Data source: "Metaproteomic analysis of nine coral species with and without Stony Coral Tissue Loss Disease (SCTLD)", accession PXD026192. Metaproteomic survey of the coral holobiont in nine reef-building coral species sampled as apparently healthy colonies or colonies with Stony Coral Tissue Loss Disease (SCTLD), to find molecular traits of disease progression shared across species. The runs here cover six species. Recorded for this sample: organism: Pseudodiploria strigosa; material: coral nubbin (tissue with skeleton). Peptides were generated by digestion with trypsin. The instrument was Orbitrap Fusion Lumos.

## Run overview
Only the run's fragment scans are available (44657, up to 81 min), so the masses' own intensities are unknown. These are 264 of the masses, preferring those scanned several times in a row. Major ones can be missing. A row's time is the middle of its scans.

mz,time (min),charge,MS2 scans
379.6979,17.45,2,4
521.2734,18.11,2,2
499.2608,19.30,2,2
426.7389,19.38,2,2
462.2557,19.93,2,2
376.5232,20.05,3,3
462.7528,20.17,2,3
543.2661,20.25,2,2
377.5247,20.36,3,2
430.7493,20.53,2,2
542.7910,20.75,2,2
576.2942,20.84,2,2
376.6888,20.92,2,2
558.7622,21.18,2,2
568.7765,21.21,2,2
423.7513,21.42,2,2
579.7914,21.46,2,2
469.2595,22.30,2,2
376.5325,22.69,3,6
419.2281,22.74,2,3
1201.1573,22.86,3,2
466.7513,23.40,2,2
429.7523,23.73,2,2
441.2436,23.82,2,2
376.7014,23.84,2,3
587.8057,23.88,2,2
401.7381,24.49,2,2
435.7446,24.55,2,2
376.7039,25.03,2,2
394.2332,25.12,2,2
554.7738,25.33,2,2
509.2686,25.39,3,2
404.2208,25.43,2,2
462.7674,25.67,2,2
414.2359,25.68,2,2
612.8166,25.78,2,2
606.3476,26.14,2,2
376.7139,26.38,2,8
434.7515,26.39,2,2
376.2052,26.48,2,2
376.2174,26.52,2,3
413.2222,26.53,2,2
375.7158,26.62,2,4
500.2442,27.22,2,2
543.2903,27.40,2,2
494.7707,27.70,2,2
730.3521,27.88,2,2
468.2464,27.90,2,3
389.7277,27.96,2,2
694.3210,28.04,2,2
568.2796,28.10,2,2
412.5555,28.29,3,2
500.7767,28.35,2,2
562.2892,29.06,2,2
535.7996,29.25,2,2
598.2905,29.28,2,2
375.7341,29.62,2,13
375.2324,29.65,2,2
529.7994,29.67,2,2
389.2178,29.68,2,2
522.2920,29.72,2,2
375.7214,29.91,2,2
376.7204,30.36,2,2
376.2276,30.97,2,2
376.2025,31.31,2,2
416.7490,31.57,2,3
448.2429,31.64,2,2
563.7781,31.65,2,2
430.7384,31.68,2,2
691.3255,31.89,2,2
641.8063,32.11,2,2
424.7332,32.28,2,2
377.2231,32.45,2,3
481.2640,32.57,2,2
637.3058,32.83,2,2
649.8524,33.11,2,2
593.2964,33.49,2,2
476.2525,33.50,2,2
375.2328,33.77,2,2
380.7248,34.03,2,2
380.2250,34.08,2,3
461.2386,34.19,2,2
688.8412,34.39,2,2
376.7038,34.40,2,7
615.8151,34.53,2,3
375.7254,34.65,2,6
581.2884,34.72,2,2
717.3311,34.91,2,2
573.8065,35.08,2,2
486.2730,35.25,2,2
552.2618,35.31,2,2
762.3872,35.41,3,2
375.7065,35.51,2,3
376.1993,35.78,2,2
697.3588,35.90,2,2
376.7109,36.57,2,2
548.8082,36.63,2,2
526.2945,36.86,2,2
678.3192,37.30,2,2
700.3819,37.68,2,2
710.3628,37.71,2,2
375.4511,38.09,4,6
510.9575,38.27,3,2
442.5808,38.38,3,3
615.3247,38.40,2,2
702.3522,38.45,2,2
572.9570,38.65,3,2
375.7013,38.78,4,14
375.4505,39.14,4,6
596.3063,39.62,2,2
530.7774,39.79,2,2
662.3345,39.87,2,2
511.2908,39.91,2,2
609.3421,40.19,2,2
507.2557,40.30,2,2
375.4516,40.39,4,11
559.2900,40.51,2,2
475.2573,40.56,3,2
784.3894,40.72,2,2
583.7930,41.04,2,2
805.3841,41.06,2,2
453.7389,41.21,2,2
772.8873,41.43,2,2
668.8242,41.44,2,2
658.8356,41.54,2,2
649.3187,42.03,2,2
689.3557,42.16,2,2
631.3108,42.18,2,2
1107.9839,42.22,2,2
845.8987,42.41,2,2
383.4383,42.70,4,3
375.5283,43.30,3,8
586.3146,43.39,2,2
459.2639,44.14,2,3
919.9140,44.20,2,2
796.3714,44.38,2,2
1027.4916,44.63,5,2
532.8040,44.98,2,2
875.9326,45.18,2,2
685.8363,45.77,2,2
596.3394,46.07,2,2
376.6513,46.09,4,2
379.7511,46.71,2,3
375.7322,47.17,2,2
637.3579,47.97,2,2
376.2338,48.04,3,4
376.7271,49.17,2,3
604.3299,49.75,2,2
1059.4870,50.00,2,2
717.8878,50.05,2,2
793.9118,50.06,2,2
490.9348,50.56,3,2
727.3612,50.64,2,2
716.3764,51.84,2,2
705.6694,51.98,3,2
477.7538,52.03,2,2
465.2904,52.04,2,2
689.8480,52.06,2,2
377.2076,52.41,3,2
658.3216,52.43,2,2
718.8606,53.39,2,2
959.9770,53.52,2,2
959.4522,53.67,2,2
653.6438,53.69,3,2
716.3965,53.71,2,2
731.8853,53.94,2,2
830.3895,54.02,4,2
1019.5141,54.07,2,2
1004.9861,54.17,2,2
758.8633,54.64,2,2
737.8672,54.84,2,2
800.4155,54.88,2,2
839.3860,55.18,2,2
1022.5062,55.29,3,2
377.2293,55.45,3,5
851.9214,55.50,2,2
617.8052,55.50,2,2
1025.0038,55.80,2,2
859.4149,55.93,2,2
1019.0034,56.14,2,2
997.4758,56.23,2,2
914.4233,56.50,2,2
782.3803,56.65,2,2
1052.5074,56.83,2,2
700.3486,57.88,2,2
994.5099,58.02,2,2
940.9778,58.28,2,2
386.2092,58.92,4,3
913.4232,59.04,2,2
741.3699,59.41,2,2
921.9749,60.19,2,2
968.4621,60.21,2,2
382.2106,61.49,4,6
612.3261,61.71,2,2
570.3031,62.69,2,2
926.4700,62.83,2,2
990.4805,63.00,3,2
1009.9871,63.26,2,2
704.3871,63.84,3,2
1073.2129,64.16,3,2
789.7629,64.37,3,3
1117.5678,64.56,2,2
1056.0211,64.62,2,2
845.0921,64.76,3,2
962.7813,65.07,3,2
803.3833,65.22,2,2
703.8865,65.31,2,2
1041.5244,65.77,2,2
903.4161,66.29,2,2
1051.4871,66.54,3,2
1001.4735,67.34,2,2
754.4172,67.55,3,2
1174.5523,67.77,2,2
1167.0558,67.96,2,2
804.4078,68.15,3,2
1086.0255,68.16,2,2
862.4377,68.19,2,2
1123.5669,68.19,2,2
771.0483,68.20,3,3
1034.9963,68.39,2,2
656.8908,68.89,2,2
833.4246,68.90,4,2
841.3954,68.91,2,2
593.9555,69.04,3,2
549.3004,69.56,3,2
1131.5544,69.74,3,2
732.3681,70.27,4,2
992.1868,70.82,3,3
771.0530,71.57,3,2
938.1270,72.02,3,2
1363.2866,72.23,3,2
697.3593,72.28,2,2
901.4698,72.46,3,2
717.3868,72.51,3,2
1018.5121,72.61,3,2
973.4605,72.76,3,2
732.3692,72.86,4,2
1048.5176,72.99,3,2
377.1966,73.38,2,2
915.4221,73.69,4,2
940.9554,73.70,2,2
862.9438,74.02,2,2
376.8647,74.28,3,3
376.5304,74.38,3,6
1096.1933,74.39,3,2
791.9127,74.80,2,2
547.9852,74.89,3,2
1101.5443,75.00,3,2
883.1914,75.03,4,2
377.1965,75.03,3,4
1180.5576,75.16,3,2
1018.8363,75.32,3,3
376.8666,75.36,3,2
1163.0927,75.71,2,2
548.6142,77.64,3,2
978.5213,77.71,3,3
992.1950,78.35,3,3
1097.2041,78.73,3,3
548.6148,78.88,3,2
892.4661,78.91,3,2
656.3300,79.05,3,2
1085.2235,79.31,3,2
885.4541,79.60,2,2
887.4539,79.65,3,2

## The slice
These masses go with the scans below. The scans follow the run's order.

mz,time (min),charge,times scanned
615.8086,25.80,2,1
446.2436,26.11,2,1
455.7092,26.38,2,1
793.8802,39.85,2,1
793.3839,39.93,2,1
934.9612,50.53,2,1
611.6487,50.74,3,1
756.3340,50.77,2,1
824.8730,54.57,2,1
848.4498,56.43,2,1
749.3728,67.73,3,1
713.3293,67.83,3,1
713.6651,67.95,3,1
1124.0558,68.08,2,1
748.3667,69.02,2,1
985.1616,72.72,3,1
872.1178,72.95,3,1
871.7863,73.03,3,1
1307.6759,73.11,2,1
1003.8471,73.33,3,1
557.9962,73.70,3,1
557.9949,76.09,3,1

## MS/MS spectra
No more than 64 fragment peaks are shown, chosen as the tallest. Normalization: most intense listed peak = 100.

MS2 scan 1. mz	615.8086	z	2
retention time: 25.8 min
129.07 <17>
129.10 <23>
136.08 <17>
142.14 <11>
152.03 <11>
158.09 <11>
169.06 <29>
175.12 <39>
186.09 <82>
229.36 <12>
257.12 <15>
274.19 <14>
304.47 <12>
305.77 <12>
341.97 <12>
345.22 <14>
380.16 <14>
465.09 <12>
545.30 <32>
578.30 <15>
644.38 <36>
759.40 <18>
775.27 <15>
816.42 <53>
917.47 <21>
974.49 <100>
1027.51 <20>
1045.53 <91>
Ranked matches:
#1 GQAGTGDVAEAVR (99%)
What each peak is: 129.07 -> internal AG, 158.09 -> a2, 169.06 -> b2-NH3, 175.12 -> y1, 186.09 -> b2, 257.12 -> b3, 274.19 -> y2, 345.22 -> y3, 545.30 -> y5, 578.30 -> y12-H2O++, 644.38 -> y6, 759.40 -> y7, 816.42 -> y8, 917.47 -> y9, 974.49 -> y10, 1045.53 -> y11

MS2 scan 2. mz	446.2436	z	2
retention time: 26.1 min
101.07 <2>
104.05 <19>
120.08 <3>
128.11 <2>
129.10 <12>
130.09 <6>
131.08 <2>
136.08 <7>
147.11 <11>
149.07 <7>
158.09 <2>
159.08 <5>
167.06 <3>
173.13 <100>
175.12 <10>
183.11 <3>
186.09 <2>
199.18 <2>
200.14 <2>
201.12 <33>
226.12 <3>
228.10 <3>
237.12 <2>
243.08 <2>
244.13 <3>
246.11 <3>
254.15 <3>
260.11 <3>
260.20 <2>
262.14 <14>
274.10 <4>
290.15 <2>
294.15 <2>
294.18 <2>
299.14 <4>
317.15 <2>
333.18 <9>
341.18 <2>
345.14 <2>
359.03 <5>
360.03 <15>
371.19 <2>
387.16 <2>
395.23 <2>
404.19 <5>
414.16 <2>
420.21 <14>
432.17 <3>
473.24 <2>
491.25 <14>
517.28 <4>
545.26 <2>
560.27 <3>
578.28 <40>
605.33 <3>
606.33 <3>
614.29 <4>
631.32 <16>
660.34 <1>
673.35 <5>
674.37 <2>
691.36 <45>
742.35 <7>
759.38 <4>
Ranked matches:
#1 SLLSASADK (99%)
What each peak is: 129.10 -> y1-H2O, 130.09 -> y1-NH3, 131.08 -> internal SA-CO, 147.11 -> y1, 159.08 -> internal SA, 173.13 -> a2, 183.11 -> b2-H2O, 201.12 -> b2, 228.10 -> internal SAS-H2O, 237.12 -> y5-H2O++, 244.13 -> y2-H2O, 246.11 -> internal SAS, 262.14 -> y2, 274.10 -> internal SAD, 317.15 -> internal SASA, 333.18 -> y3, 345.14 -> internal ASAD, 420.21 -> y4, 473.24 -> y5-H2O, 491.25 -> y5, 560.27 -> y6-H2O, 578.28 -> y6, 673.35 -> y7-H2O, 691.36 -> y7

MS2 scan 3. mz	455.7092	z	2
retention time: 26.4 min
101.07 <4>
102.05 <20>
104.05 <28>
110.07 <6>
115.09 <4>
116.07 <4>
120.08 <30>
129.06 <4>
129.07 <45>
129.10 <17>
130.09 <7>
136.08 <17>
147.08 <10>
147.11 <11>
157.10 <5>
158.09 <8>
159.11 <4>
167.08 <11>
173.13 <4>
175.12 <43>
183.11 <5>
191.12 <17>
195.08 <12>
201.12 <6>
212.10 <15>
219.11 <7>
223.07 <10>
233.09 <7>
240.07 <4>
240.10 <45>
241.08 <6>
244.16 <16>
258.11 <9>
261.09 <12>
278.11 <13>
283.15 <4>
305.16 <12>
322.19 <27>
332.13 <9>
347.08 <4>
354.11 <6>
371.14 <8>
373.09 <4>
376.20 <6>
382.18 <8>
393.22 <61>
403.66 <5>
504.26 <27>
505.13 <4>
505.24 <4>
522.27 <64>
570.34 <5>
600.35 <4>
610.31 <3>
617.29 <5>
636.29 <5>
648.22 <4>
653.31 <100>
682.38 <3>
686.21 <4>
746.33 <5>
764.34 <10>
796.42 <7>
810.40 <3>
Ranked matches:
#1 QEMEAFR (99%)
What each peak is: 101.07 -> a1, 102.05 -> immonium E, 104.05 -> immonium M, 120.08 -> immonium F, 158.09 -> y1-NH3, 175.12 -> y1, 191.12 -> internal AF-CO, 219.11 -> internal AF, 233.09 -> internal EM-CO, 240.10 -> b2-H2O, 241.08 -> b2-NH3, 258.11 -> b2, 261.09 -> internal EM, 305.16 -> y2-NH3, 322.19 -> y2, 332.13 -> internal MEA, 371.14 -> b3-H2O, 376.20 -> y3-NH3, 393.22 -> y3, 504.26 -> y4-H2O, 505.24 -> y4-NH3, 522.27 -> y4, 636.29 -> y5-NH3, 653.31 -> y5, 764.34 -> y6-H2O

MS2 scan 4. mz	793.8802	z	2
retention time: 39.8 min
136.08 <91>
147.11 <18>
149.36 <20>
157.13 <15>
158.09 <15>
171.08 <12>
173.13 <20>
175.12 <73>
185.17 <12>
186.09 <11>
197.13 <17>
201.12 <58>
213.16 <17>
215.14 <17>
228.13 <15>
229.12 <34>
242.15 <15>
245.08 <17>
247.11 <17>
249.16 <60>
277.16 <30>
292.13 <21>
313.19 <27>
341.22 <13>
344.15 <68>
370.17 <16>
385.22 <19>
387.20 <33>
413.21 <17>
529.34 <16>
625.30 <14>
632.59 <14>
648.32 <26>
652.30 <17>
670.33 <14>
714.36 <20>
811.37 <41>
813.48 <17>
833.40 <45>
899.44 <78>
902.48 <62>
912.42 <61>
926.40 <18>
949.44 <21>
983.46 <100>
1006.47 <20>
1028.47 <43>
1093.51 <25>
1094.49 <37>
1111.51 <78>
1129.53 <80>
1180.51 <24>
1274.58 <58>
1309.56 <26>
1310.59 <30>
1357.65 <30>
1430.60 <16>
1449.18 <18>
Ranked matches:
#1 VEDLTEGQTYQFR via the M+1 peak (99%)
What each peak is: 136.08 -> immonium Y, 158.09 -> y1-NH3, 175.12 -> y1, 201.12 -> a2, 229.12 -> b2, 344.15 -> b3, 670.33 -> y11-H2O++, 714.36 -> y5, 899.44 -> y7, 1028.47 -> y8, 1111.51 -> y9-H2O, 1129.53 -> y9, 1357.65 -> y11

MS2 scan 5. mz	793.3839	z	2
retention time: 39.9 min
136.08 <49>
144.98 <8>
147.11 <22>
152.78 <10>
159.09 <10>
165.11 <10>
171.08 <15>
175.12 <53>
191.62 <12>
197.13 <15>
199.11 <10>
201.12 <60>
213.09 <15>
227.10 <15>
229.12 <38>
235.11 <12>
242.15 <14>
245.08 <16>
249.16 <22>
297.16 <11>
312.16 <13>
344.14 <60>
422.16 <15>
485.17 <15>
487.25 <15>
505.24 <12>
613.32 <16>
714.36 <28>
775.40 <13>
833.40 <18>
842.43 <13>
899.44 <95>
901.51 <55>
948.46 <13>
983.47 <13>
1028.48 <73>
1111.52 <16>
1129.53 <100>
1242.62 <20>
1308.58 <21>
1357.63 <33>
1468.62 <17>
Ranked matches:
#1 VEDLTEGQTYQFR (99%)
What each peak is: 136.08 -> immonium Y, 175.12 -> y1, 201.12 -> a2, 229.12 -> b2, 245.08 -> internal ED, 344.14 -> b3, 613.32 -> y4, 714.36 -> y5, 899.44 -> y7, 1028.48 -> y8, 1111.52 -> y9-H2O, 1129.53 -> y9, 1242.62 -> y10, 1357.63 -> y11

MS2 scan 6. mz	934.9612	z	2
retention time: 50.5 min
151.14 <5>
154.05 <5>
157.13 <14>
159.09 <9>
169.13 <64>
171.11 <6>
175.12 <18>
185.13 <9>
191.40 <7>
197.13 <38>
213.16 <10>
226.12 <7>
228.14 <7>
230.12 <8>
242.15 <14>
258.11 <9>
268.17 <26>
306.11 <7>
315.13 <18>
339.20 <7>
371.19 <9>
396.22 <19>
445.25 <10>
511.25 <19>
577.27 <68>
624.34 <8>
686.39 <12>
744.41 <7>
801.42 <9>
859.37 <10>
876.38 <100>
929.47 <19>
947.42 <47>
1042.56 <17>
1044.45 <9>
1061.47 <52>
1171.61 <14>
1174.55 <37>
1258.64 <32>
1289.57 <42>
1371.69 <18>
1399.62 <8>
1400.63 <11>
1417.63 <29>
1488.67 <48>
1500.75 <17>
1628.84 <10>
Ranked matches: no reliable match

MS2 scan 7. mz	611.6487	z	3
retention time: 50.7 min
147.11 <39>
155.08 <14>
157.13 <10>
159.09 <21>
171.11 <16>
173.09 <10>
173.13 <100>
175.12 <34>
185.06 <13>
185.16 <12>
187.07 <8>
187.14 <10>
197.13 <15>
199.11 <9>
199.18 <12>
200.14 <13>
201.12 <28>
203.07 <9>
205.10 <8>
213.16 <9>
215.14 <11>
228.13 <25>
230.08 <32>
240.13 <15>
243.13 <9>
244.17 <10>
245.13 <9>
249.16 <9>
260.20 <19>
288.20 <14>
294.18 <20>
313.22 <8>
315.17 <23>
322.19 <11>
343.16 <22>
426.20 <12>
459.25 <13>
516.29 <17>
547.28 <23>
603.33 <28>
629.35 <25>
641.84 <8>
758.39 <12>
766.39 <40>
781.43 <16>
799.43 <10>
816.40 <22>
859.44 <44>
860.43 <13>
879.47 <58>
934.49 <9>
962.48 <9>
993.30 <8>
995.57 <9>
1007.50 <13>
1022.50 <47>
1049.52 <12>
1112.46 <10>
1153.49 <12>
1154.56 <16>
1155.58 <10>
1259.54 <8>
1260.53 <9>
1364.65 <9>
Ranked matches:
#1 IGGIQDNIYTEGLHFR (99%)
What each peak is: 171.11 -> b2, 175.12 -> y1, 200.14 -> a3, 228.13 -> b3, 322.19 -> y2, 343.16 -> internal DNI, 459.25 -> y3, 629.35 -> y5, 758.39 -> y6, 859.44 -> y7, 860.43 -> y15++, 1022.50 -> y8, 1364.65 -> y11

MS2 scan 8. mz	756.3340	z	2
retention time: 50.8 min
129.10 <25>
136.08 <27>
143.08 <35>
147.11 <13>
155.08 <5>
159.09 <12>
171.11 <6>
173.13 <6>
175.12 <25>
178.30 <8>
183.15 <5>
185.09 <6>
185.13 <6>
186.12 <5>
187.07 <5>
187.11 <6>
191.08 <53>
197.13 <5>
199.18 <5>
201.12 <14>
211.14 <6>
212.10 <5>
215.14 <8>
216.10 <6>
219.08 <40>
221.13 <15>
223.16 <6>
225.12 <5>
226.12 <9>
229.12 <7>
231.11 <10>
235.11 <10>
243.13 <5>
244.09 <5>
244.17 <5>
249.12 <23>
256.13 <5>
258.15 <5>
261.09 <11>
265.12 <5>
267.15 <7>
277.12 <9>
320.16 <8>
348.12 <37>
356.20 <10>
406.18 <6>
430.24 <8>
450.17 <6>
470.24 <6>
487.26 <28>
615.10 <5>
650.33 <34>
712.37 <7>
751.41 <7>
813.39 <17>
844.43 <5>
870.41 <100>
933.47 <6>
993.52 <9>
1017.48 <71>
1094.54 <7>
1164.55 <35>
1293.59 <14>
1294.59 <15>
Ranked matches:
#1 SMEFFGYYGGPTR (99%)
What each peak is: 136.08 -> immonium Y, 155.08 -> internal GP, 175.12 -> y1, 191.08 -> a2, 212.10 -> internal GGP, 219.08 -> b2, 249.12 -> internal EF-CO, 256.13 -> internal GPT, 261.09 -> internal ME, 277.12 -> internal EF, 348.12 -> b3, 356.20 -> y3-NH3, 430.24 -> y4, 470.24 -> y5-NH3, 487.26 -> y5, 650.33 -> y6, 813.39 -> y7, 870.41 -> y8, 1017.48 -> y9, 1164.55 -> y10, 1293.59 -> y11

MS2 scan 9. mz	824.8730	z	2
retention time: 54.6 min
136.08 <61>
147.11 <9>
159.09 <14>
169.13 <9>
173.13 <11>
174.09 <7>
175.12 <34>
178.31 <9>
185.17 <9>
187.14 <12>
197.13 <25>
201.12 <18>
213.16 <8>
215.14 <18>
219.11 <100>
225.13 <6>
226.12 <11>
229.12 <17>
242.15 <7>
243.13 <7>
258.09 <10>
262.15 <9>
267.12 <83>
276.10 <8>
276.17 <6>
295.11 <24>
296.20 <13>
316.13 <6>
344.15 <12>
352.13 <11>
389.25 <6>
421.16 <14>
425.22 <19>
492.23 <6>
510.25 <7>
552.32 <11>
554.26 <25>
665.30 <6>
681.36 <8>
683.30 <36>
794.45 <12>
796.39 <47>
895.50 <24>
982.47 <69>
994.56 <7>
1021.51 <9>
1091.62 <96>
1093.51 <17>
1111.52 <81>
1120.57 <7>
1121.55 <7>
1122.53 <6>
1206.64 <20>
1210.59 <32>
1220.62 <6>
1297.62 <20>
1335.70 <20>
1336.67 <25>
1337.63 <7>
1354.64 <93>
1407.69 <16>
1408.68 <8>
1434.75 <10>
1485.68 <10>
Ranked matches:
#1 YMGSVEWIEEYSR (99%)
What each peak is: 136.08 -> immonium Y, 159.09 -> immonium W, 175.12 -> y1, 201.12 -> internal VE-CO, 229.12 -> internal VE, 258.09 -> internal MGS-H2O, 262.15 -> y2, 267.12 -> a2, 276.10 -> internal MGS, 295.11 -> b2, 352.13 -> b3, 421.16 -> b4-H2O, 425.22 -> y3, 554.26 -> y4, 665.30 -> y5-H2O, 683.30 -> y5, 796.39 -> y6, 982.47 -> y7, 1093.51 -> y8-H2O, 1111.52 -> y8, 1210.59 -> y9, 1297.62 -> y10, 1354.64 -> y11, 1485.68 -> y12

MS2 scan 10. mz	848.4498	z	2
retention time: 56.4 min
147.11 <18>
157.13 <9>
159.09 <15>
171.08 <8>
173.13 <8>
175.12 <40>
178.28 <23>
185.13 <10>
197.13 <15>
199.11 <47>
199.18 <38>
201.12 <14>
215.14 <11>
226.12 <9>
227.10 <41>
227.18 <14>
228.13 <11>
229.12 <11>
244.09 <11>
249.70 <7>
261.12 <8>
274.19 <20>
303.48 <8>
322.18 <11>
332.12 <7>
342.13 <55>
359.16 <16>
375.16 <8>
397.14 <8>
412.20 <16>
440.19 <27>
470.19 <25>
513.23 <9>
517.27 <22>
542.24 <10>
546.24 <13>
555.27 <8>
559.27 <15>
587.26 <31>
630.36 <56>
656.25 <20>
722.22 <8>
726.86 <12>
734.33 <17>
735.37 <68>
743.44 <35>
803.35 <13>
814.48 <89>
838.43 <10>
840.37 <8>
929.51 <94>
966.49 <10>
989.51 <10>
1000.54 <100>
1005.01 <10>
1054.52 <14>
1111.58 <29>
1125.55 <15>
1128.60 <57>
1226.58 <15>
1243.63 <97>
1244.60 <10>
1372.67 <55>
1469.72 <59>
Ranked matches:
#1 LLPDDQAEALLNEVR (99%)
What each peak is: 175.12 -> y1, 199.18 -> a2, 227.18 -> b2, 274.19 -> y2, 517.27 -> y4, 630.36 -> y5, 656.25 -> internal PDDQAE, 726.86 -> y13-NH3++, 735.37 -> y13++, 743.44 -> y6, 814.48 -> y7, 1372.67 -> y12, 1469.72 -> y13

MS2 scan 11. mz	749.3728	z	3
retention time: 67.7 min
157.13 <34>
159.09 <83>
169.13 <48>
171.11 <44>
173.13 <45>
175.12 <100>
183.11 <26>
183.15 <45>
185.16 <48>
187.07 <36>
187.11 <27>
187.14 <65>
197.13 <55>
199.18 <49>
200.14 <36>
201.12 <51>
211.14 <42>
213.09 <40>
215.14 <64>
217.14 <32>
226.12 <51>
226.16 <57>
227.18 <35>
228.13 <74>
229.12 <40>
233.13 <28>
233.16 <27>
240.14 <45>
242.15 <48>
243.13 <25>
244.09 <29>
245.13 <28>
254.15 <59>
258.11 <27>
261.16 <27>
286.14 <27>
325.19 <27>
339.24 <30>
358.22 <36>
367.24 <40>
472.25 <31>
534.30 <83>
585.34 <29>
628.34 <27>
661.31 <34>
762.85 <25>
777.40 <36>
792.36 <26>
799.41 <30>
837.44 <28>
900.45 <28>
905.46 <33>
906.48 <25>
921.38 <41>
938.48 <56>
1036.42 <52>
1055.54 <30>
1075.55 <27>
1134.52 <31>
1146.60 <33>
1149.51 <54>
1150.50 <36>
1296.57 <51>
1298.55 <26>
Ranked matches:
#1 GPVLLQDVQFLDEMSHFDR (99%)
What each peak is: 175.12 -> y1, 226.16 -> a3, 254.15 -> b3, 339.24 -> a4, 367.24 -> b4, 661.31 -> y5, 792.36 -> y6, 905.46 -> b16++, 921.38 -> y7, 1036.42 -> y8, 1149.51 -> y9, 1296.57 -> y10

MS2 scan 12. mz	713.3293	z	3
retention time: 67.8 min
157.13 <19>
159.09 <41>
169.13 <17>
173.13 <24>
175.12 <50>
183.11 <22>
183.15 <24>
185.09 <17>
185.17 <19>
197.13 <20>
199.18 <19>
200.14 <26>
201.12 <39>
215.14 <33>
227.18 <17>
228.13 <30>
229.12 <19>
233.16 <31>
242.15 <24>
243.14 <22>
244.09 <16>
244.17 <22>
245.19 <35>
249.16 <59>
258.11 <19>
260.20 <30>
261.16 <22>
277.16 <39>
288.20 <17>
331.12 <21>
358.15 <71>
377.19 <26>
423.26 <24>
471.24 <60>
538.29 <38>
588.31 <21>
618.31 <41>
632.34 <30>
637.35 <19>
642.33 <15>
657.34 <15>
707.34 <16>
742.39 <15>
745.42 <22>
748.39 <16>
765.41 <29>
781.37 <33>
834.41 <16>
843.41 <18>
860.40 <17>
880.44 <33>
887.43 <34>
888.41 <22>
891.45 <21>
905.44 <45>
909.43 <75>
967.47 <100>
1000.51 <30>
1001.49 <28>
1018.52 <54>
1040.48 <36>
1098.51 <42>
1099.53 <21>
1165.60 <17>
Ranked matches:
#1 GYHIFYQMMSDQVDYLK (99%)
What each peak is: 260.20 -> y2, 331.12 -> internal SDQ, 358.15 -> b3, 423.26 -> y3, 471.24 -> b4, 538.29 -> y4, 618.31 -> b5, 637.35 -> y5, 748.39 -> y6-NH3, 765.41 -> y6, 781.37 -> b6, 880.44 -> y7, 909.43 -> b7, 967.47 -> y8, 1040.48 -> b8, 1098.51 -> y9

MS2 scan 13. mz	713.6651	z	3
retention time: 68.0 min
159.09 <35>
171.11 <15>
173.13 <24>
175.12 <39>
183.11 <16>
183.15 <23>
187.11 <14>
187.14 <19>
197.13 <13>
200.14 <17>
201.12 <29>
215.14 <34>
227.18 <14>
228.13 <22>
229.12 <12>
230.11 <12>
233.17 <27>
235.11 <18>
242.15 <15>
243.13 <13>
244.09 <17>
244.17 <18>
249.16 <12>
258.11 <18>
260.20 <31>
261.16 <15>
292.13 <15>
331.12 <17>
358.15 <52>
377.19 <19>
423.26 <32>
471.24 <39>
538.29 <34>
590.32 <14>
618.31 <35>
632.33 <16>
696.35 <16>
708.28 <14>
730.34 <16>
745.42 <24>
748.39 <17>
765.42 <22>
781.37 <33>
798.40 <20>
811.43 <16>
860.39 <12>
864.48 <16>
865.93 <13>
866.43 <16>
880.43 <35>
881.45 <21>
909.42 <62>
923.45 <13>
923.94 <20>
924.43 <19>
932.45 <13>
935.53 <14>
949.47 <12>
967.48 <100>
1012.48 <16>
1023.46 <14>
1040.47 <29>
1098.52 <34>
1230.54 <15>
Ranked matches:
#1 GYHIFYQMMSDQVDYLK via the M+1 peak (99%)
What each peak is: 200.14 -> internal QV-CO, 228.13 -> internal QV, 233.17 -> internal IF-CO, 244.09 -> internal DQ, 260.20 -> y2, 261.16 -> internal IF, 292.13 -> internal YQ, 331.12 -> internal SDQ, 358.15 -> b3, 423.26 -> y3, 471.24 -> b4, 538.29 -> y4, 618.31 -> b5, 748.39 -> y6-NH3, 765.42 -> y6, 781.37 -> b6, 909.42 -> b7, 949.47 -> y8-H2O, 967.48 -> y8, 1012.48 -> a8, 1040.47 -> b8, 1098.52 -> y9

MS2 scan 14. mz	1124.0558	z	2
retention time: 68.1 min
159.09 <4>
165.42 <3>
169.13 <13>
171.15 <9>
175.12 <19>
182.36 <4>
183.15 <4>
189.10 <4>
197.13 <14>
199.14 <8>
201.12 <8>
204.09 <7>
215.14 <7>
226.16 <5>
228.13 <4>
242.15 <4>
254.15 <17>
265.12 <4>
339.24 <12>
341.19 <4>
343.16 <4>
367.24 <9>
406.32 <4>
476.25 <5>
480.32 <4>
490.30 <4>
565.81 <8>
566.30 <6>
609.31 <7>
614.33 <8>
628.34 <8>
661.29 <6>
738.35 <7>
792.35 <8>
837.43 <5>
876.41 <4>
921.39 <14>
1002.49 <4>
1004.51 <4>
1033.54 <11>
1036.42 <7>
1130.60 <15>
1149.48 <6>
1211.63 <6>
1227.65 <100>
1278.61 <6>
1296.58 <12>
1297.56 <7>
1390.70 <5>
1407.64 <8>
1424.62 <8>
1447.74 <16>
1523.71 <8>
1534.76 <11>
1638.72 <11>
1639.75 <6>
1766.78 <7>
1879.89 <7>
Ranked matches:
#1 GPVLLQDVQFLDEMSHFDR via the M+1 peak (99%)
What each peak is: 175.12 -> y1, 226.16 -> a3, 254.15 -> b3, 339.24 -> a4, 343.16 -> internal QDV, 367.24 -> b4, 480.32 -> b5, 661.29 -> y5, 792.35 -> y6, 921.39 -> y7, 1036.42 -> y8, 1149.48 -> y9, 1296.58 -> y10, 1424.62 -> y11, 1523.71 -> y12, 1638.72 -> y13, 1766.78 -> y14, 1879.89 -> y15

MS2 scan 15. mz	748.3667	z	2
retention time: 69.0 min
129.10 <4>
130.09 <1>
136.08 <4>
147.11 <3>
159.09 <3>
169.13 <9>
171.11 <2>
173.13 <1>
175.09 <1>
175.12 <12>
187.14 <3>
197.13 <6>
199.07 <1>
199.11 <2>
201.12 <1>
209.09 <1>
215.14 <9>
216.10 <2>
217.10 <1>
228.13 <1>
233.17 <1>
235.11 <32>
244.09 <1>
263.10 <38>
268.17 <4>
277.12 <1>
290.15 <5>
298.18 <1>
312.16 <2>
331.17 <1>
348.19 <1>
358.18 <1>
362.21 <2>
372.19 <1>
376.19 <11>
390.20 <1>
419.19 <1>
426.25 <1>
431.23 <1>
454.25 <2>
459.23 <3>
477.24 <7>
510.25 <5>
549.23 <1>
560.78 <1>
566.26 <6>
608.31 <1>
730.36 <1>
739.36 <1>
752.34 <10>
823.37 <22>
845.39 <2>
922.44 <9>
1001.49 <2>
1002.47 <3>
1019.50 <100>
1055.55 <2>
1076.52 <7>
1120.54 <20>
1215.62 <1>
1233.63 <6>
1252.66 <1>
Ranked matches:
#1 DFLTPVAWFEDR (99%)
What each peak is: 159.09 -> immonium W, 169.13 -> internal PV-CO, 171.11 -> internal VA, 175.12 -> y1, 187.14 -> internal LT-CO, 197.13 -> internal PV, 199.11 -> internal TP, 215.14 -> internal LT, 235.11 -> a2, 263.10 -> b2, 268.17 -> internal PVA, 277.12 -> internal FE, 290.15 -> y2, 298.18 -> internal TPV, 348.19 -> a3, 358.18 -> b3-H2O, 362.21 -> internal FLT, 376.19 -> b3, 419.19 -> y3, 454.25 -> internal PVAW, 459.23 -> b4-H2O, 477.24 -> b4, 510.25 -> y8++, 549.23 -> y4-NH3, 560.78 -> y9++, 566.26 -> y4, 608.31 -> y10-H2O++, 730.36 -> internal PVAWFE, 739.36 -> prec-H2O++, 752.34 -> y5, 823.37 -> y6, 922.44 -> y7, 1001.49 -> y8-H2O, 1002.47 -> y8-NH3, 1019.50 -> y8, 1120.54 -> y9, 1215.62 -> y10-H2O, 1233.63 -> y10

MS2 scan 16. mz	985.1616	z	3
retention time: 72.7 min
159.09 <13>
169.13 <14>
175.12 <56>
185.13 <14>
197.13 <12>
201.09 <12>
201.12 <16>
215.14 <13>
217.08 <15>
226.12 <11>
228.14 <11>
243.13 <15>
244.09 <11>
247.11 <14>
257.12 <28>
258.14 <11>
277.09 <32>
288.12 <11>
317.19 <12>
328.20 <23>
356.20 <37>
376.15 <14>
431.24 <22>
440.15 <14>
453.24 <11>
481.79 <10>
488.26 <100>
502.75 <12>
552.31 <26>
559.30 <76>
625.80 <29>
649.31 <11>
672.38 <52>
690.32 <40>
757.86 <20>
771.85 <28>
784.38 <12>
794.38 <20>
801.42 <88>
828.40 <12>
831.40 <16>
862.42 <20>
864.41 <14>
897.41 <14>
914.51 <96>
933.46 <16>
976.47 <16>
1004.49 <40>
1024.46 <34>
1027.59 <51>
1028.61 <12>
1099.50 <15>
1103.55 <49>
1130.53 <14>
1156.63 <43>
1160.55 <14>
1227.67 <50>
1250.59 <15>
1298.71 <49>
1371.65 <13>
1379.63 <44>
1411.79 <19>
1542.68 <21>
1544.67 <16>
Ranked matches:
#1 VGAGAPVYM[Oxidation]AAVM[Oxidation]EYLAAEILELAGNAAR (90%)
What each peak is: 169.13 -> internal PV-CO, 175.12 -> y1, 185.13 -> internal LA, 197.13 -> internal PV, 201.09 -> internal AE, 215.14 -> internal EI-CO, 226.12 -> internal GAP, 228.14 -> b3, 243.13 -> internal EI, 247.11 -> internal VM[Oxidation], 257.12 -> internal NAA, 277.09 -> internal M[Oxidation]E, 317.19 -> y3, 328.20 -> a5, 356.20 -> b5, 376.15 -> internal VM[Oxidation]E, 431.24 -> y4, 440.15 -> internal M[Oxidation]EY, 453.24 -> b6, 488.26 -> y5, 552.31 -> b7, 559.30 -> y6, 672.38 -> y7, 801.42 -> y8, 862.42 -> b9, 914.51 -> y9, 933.46 -> b10, 1004.49 -> b11, 1027.59 -> y10, 1103.55 -> b12, 1156.63 -> y11, 1227.67 -> y12, 1250.59 -> b13, 1298.71 -> y13, 1379.63 -> b14, 1411.79 -> y14, 1542.68 -> b15

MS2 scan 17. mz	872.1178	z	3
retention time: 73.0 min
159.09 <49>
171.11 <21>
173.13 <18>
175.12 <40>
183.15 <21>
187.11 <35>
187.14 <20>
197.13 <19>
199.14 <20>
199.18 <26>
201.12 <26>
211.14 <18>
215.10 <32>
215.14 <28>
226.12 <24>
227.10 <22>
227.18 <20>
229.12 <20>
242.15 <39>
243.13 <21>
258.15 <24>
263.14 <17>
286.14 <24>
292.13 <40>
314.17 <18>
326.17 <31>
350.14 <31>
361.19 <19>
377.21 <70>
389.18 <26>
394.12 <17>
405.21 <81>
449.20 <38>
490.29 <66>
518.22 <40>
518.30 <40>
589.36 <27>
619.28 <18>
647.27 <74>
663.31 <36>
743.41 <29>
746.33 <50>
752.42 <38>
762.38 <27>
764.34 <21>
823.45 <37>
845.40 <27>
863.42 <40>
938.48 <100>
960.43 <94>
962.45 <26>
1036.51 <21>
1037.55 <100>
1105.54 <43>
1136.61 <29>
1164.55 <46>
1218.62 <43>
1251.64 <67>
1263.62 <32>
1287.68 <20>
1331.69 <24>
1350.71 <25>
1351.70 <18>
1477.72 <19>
Ranked matches:
#1 IGAYLPGAYEEVVDVVDAYVLTEK via the M+1 peak (99%)
What each peak is: 171.11 -> b2, 226.12 -> internal PGA, 242.15 -> b3, 258.15 -> y2-H2O, 286.14 -> internal VDA, 292.13 -> internal GAY, 314.17 -> internal VVD, 350.14 -> internal DAY, 377.21 -> y3, 389.18 -> internal PGAY, 405.21 -> b4, 449.20 -> internal VDAY, 490.29 -> y4, 518.22 -> internal PGAYE, 518.30 -> b5, 589.36 -> y5, 647.27 -> internal PGAYEE, 743.41 -> b8, 752.42 -> y6, 823.45 -> y7, 938.48 -> y8, 1037.55 -> y9, 1136.61 -> y10, 1164.55 -> b11, 1251.64 -> y11, 1263.62 -> b12, 1350.71 -> y12, 1477.72 -> b14

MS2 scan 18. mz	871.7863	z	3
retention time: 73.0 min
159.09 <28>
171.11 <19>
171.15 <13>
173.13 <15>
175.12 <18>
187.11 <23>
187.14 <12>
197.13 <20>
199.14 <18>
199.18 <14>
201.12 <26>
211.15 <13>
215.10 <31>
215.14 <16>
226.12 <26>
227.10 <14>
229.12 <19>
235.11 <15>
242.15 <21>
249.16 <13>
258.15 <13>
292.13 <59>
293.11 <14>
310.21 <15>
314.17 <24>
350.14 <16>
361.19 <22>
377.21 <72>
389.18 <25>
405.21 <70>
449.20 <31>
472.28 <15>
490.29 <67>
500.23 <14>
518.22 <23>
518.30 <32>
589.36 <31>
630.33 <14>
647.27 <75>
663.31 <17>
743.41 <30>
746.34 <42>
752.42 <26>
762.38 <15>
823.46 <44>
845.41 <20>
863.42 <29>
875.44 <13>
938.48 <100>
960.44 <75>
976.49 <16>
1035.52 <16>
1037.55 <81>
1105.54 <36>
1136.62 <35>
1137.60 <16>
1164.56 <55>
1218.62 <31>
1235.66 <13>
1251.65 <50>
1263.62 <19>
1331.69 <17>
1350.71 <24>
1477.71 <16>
Ranked matches:
#1 IGAYLPGAYEEVVDVVDAYVLTEK (99%)
What each peak is: 171.11 -> b2, 171.15 -> internal VV-CO, 187.11 -> internal VD-CO, 187.14 -> internal LT-CO, 197.13 -> internal LT-H2O, 199.14 -> internal VV, 201.12 -> internal EV-CO, 211.15 -> internal LP, 215.10 -> internal VD, 215.14 -> internal LT, 226.12 -> internal PGA, 229.12 -> internal EV, 235.11 -> internal AY, 242.15 -> b3, 258.15 -> y2-H2O, 292.13 -> internal GAY, 293.11 -> internal YE, 314.17 -> internal VVD, 350.14 -> internal DAY, 377.21 -> y3, 389.18 -> internal PGAY, 405.21 -> b4, 449.20 -> internal VDAY, 472.28 -> y4-H2O, 490.29 -> y4, 518.22 -> internal PGAYE, 518.30 -> b5, 589.36 -> y5, 647.27 -> internal PGAYEE, 743.41 -> b8, 752.42 -> y6, 823.46 -> y7, 938.48 -> y8, 1035.52 -> b10, 1037.55 -> y9, 1136.62 -> y10, 1164.56 -> b11, 1251.65 -> y11, 1263.62 -> b12, 1350.71 -> y12, 1477.71 -> b14

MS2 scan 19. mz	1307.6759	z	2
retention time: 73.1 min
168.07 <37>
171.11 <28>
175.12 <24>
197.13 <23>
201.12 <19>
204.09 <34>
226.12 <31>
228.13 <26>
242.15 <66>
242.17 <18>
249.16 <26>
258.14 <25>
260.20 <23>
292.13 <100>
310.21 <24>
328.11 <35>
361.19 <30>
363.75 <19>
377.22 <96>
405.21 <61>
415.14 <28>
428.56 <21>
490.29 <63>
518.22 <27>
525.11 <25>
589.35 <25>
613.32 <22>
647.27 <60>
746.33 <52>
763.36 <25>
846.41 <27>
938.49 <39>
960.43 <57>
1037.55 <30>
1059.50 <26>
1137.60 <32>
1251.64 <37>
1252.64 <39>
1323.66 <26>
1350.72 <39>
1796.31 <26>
Ranked matches:
#1 IGAYLPGAYEEVVDVVDAYVLTEK via the M+1 peak (90%)
What each peak is: 171.11 -> b2, 226.12 -> internal PGA, 242.15 -> b3, 258.14 -> y2-H2O, 292.13 -> internal GAY, 377.22 -> a4, 405.21 -> b4, 490.29 -> y4, 518.22 -> internal PGAYE, 589.35 -> y5, 938.49 -> y8, 1037.55 -> y9, 1251.64 -> y11, 1252.64 -> y11 iso1, 1350.72 -> y12

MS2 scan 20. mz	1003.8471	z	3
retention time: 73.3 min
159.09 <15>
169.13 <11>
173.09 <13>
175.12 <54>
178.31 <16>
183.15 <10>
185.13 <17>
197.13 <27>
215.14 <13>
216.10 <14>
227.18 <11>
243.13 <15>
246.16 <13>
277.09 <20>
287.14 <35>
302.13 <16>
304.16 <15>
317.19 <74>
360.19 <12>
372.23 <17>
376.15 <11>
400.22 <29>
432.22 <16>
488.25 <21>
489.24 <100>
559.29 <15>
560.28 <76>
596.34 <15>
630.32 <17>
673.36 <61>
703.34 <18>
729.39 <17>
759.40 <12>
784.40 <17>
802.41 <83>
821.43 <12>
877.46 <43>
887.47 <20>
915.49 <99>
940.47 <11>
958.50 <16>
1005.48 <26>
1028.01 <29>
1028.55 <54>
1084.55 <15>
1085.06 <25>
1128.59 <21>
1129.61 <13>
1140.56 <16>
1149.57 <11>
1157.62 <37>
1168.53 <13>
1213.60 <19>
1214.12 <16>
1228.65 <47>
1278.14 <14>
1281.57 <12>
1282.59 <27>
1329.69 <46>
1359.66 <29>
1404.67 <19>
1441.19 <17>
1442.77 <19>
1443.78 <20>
Ranked matches:
#1 IASGAPVYQAAVM[Oxidation]EYLTAEILELAGN[Deamidated]AAR (98%)
What each peak is: 169.13 -> internal PV-CO, 173.09 -> internal TA, 175.12 -> y1, 185.13 -> b2, 197.13 -> internal PV, 215.14 -> internal LT, 216.10 -> internal ASG, 227.18 -> internal IL, 243.13 -> internal EI, 246.16 -> y2, 277.09 -> internal M[Oxidation]E, 287.14 -> internal ASGA, 302.13 -> internal TAE, 317.19 -> y3, 360.19 -> internal PVY, 372.23 -> a5, 376.15 -> internal VM[Oxidation]E, 400.22 -> b5, 432.22 -> y4, 488.25 -> internal PVYQ, 489.24 -> y5, 559.29 -> internal PVYQA, 560.28 -> y6, 596.34 -> b7, 630.32 -> internal PVYQAA, 673.36 -> y7, 759.40 -> b8, 784.40 -> y8-H2O, 802.41 -> y8, 887.47 -> b9, 915.49 -> y9, 958.50 -> b10, 1157.62 -> y11, 1228.65 -> y12, 1329.69 -> y13, 1404.67 -> b14, 1442.77 -> y14, 1443.78 -> y14 iso1

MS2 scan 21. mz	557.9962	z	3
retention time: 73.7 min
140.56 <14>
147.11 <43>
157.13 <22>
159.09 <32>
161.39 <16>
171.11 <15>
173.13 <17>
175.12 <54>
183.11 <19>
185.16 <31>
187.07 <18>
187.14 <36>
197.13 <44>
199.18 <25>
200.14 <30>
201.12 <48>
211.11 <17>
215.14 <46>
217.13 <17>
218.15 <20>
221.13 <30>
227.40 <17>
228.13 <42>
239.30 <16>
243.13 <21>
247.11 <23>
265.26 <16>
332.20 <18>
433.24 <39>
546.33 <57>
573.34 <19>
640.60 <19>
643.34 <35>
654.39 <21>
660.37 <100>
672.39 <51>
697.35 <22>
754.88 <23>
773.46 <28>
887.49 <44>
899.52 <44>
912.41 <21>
Ranked matches:
#1 IKDLTTININLTNAK (99%)
What each peak is: 147.11 -> y1, 187.14 -> internal LT-CO, 197.13 -> internal LT-H2O, 200.14 -> y2-H2O, 201.12 -> y2-NH3, 215.14 -> internal LT, 218.15 -> y2, 228.13 -> internal IN, 332.20 -> y3, 433.24 -> y4, 546.33 -> y5, 643.34 -> y6-NH3, 654.39 -> b6-H2O, 660.37 -> y6, 672.39 -> b6, 773.46 -> y7, 887.49 -> y8, 899.52 -> b8

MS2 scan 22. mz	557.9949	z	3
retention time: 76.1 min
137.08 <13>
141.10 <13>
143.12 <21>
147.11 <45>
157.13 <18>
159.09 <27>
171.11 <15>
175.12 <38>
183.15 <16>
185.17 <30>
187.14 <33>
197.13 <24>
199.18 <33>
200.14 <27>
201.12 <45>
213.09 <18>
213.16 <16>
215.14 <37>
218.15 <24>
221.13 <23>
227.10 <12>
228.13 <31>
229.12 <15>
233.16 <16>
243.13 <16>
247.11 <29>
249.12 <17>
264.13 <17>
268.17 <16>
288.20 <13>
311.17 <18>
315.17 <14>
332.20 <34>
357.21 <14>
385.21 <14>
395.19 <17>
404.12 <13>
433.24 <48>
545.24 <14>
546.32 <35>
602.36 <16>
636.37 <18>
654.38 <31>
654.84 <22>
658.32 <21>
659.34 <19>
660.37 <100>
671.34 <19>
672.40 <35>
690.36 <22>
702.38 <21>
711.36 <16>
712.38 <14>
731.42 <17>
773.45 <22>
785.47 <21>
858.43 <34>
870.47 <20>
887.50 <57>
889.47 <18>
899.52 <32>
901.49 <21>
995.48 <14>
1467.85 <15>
Same precursor as scan 21, but 2 min later. The peaks in common include scan 21's y1, y2, y3, y4, y5, y6, y7 and y8.
Ranked matches:
#1 IKDLTTININLTNAK (99%)
What each peak is: 147.11 -> y1, 200.14 -> y2-H2O, 201.12 -> y2-NH3, 218.15 -> y2, 315.17 -> y3-NH3, 332.20 -> y3, 357.21 -> b3, 433.24 -> y4, 546.32 -> y5, 654.38 -> b6-H2O, 660.37 -> y6, 672.40 -> b6, 773.45 -> y7, 785.47 -> b7, 870.47 -> y8-NH3, 887.50 -> y8, 899.52 -> b8

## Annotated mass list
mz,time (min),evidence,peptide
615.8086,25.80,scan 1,GQAGTGDVAEAVR
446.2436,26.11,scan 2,SLLSASADK
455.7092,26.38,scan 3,QEMEAFR
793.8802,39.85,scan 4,VEDLTEGQTYQFR via the M+1 peak
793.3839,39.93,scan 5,VEDLTEGQTYQFR
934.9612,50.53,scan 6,unknown
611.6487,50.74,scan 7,IGGIQDNIYTEGLHFR
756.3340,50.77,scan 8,SMEFFGYYGGPTR
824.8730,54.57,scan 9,YMGSVEWIEEYSR
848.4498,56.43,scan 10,LLPDDQAEALLNEVR
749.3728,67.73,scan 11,GPVLLQDVQFLDEMSHFDR
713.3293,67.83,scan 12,GYHIFYQMMSDQVDYLK
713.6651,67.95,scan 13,GYHIFYQMMSDQVDYLK via the M+1 peak
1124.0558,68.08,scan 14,GPVLLQDVQFLDEMSHFDR via the M+1 peak
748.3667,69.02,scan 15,DFLTPVAWFEDR
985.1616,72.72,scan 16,VGAGAPVYM[Oxidation]AAVM[Oxidation]EYLAAEILELAGNAAR
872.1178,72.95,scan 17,IGAYLPGAYEEVVDVVDAYVLTEK via the M+1 peak
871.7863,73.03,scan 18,IGAYLPGAYEEVVDVVDAYVLTEK
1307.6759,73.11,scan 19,IGAYLPGAYEEVVDVVDAYVLTEK via the M+1 peak
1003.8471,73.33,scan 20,IASGAPVYQAAVM[Oxidation]EYLTAEILELAGN[Deamidated]AAR
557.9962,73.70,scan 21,IKDLTTININLTNAK
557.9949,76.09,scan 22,IKDLTTININLTNAK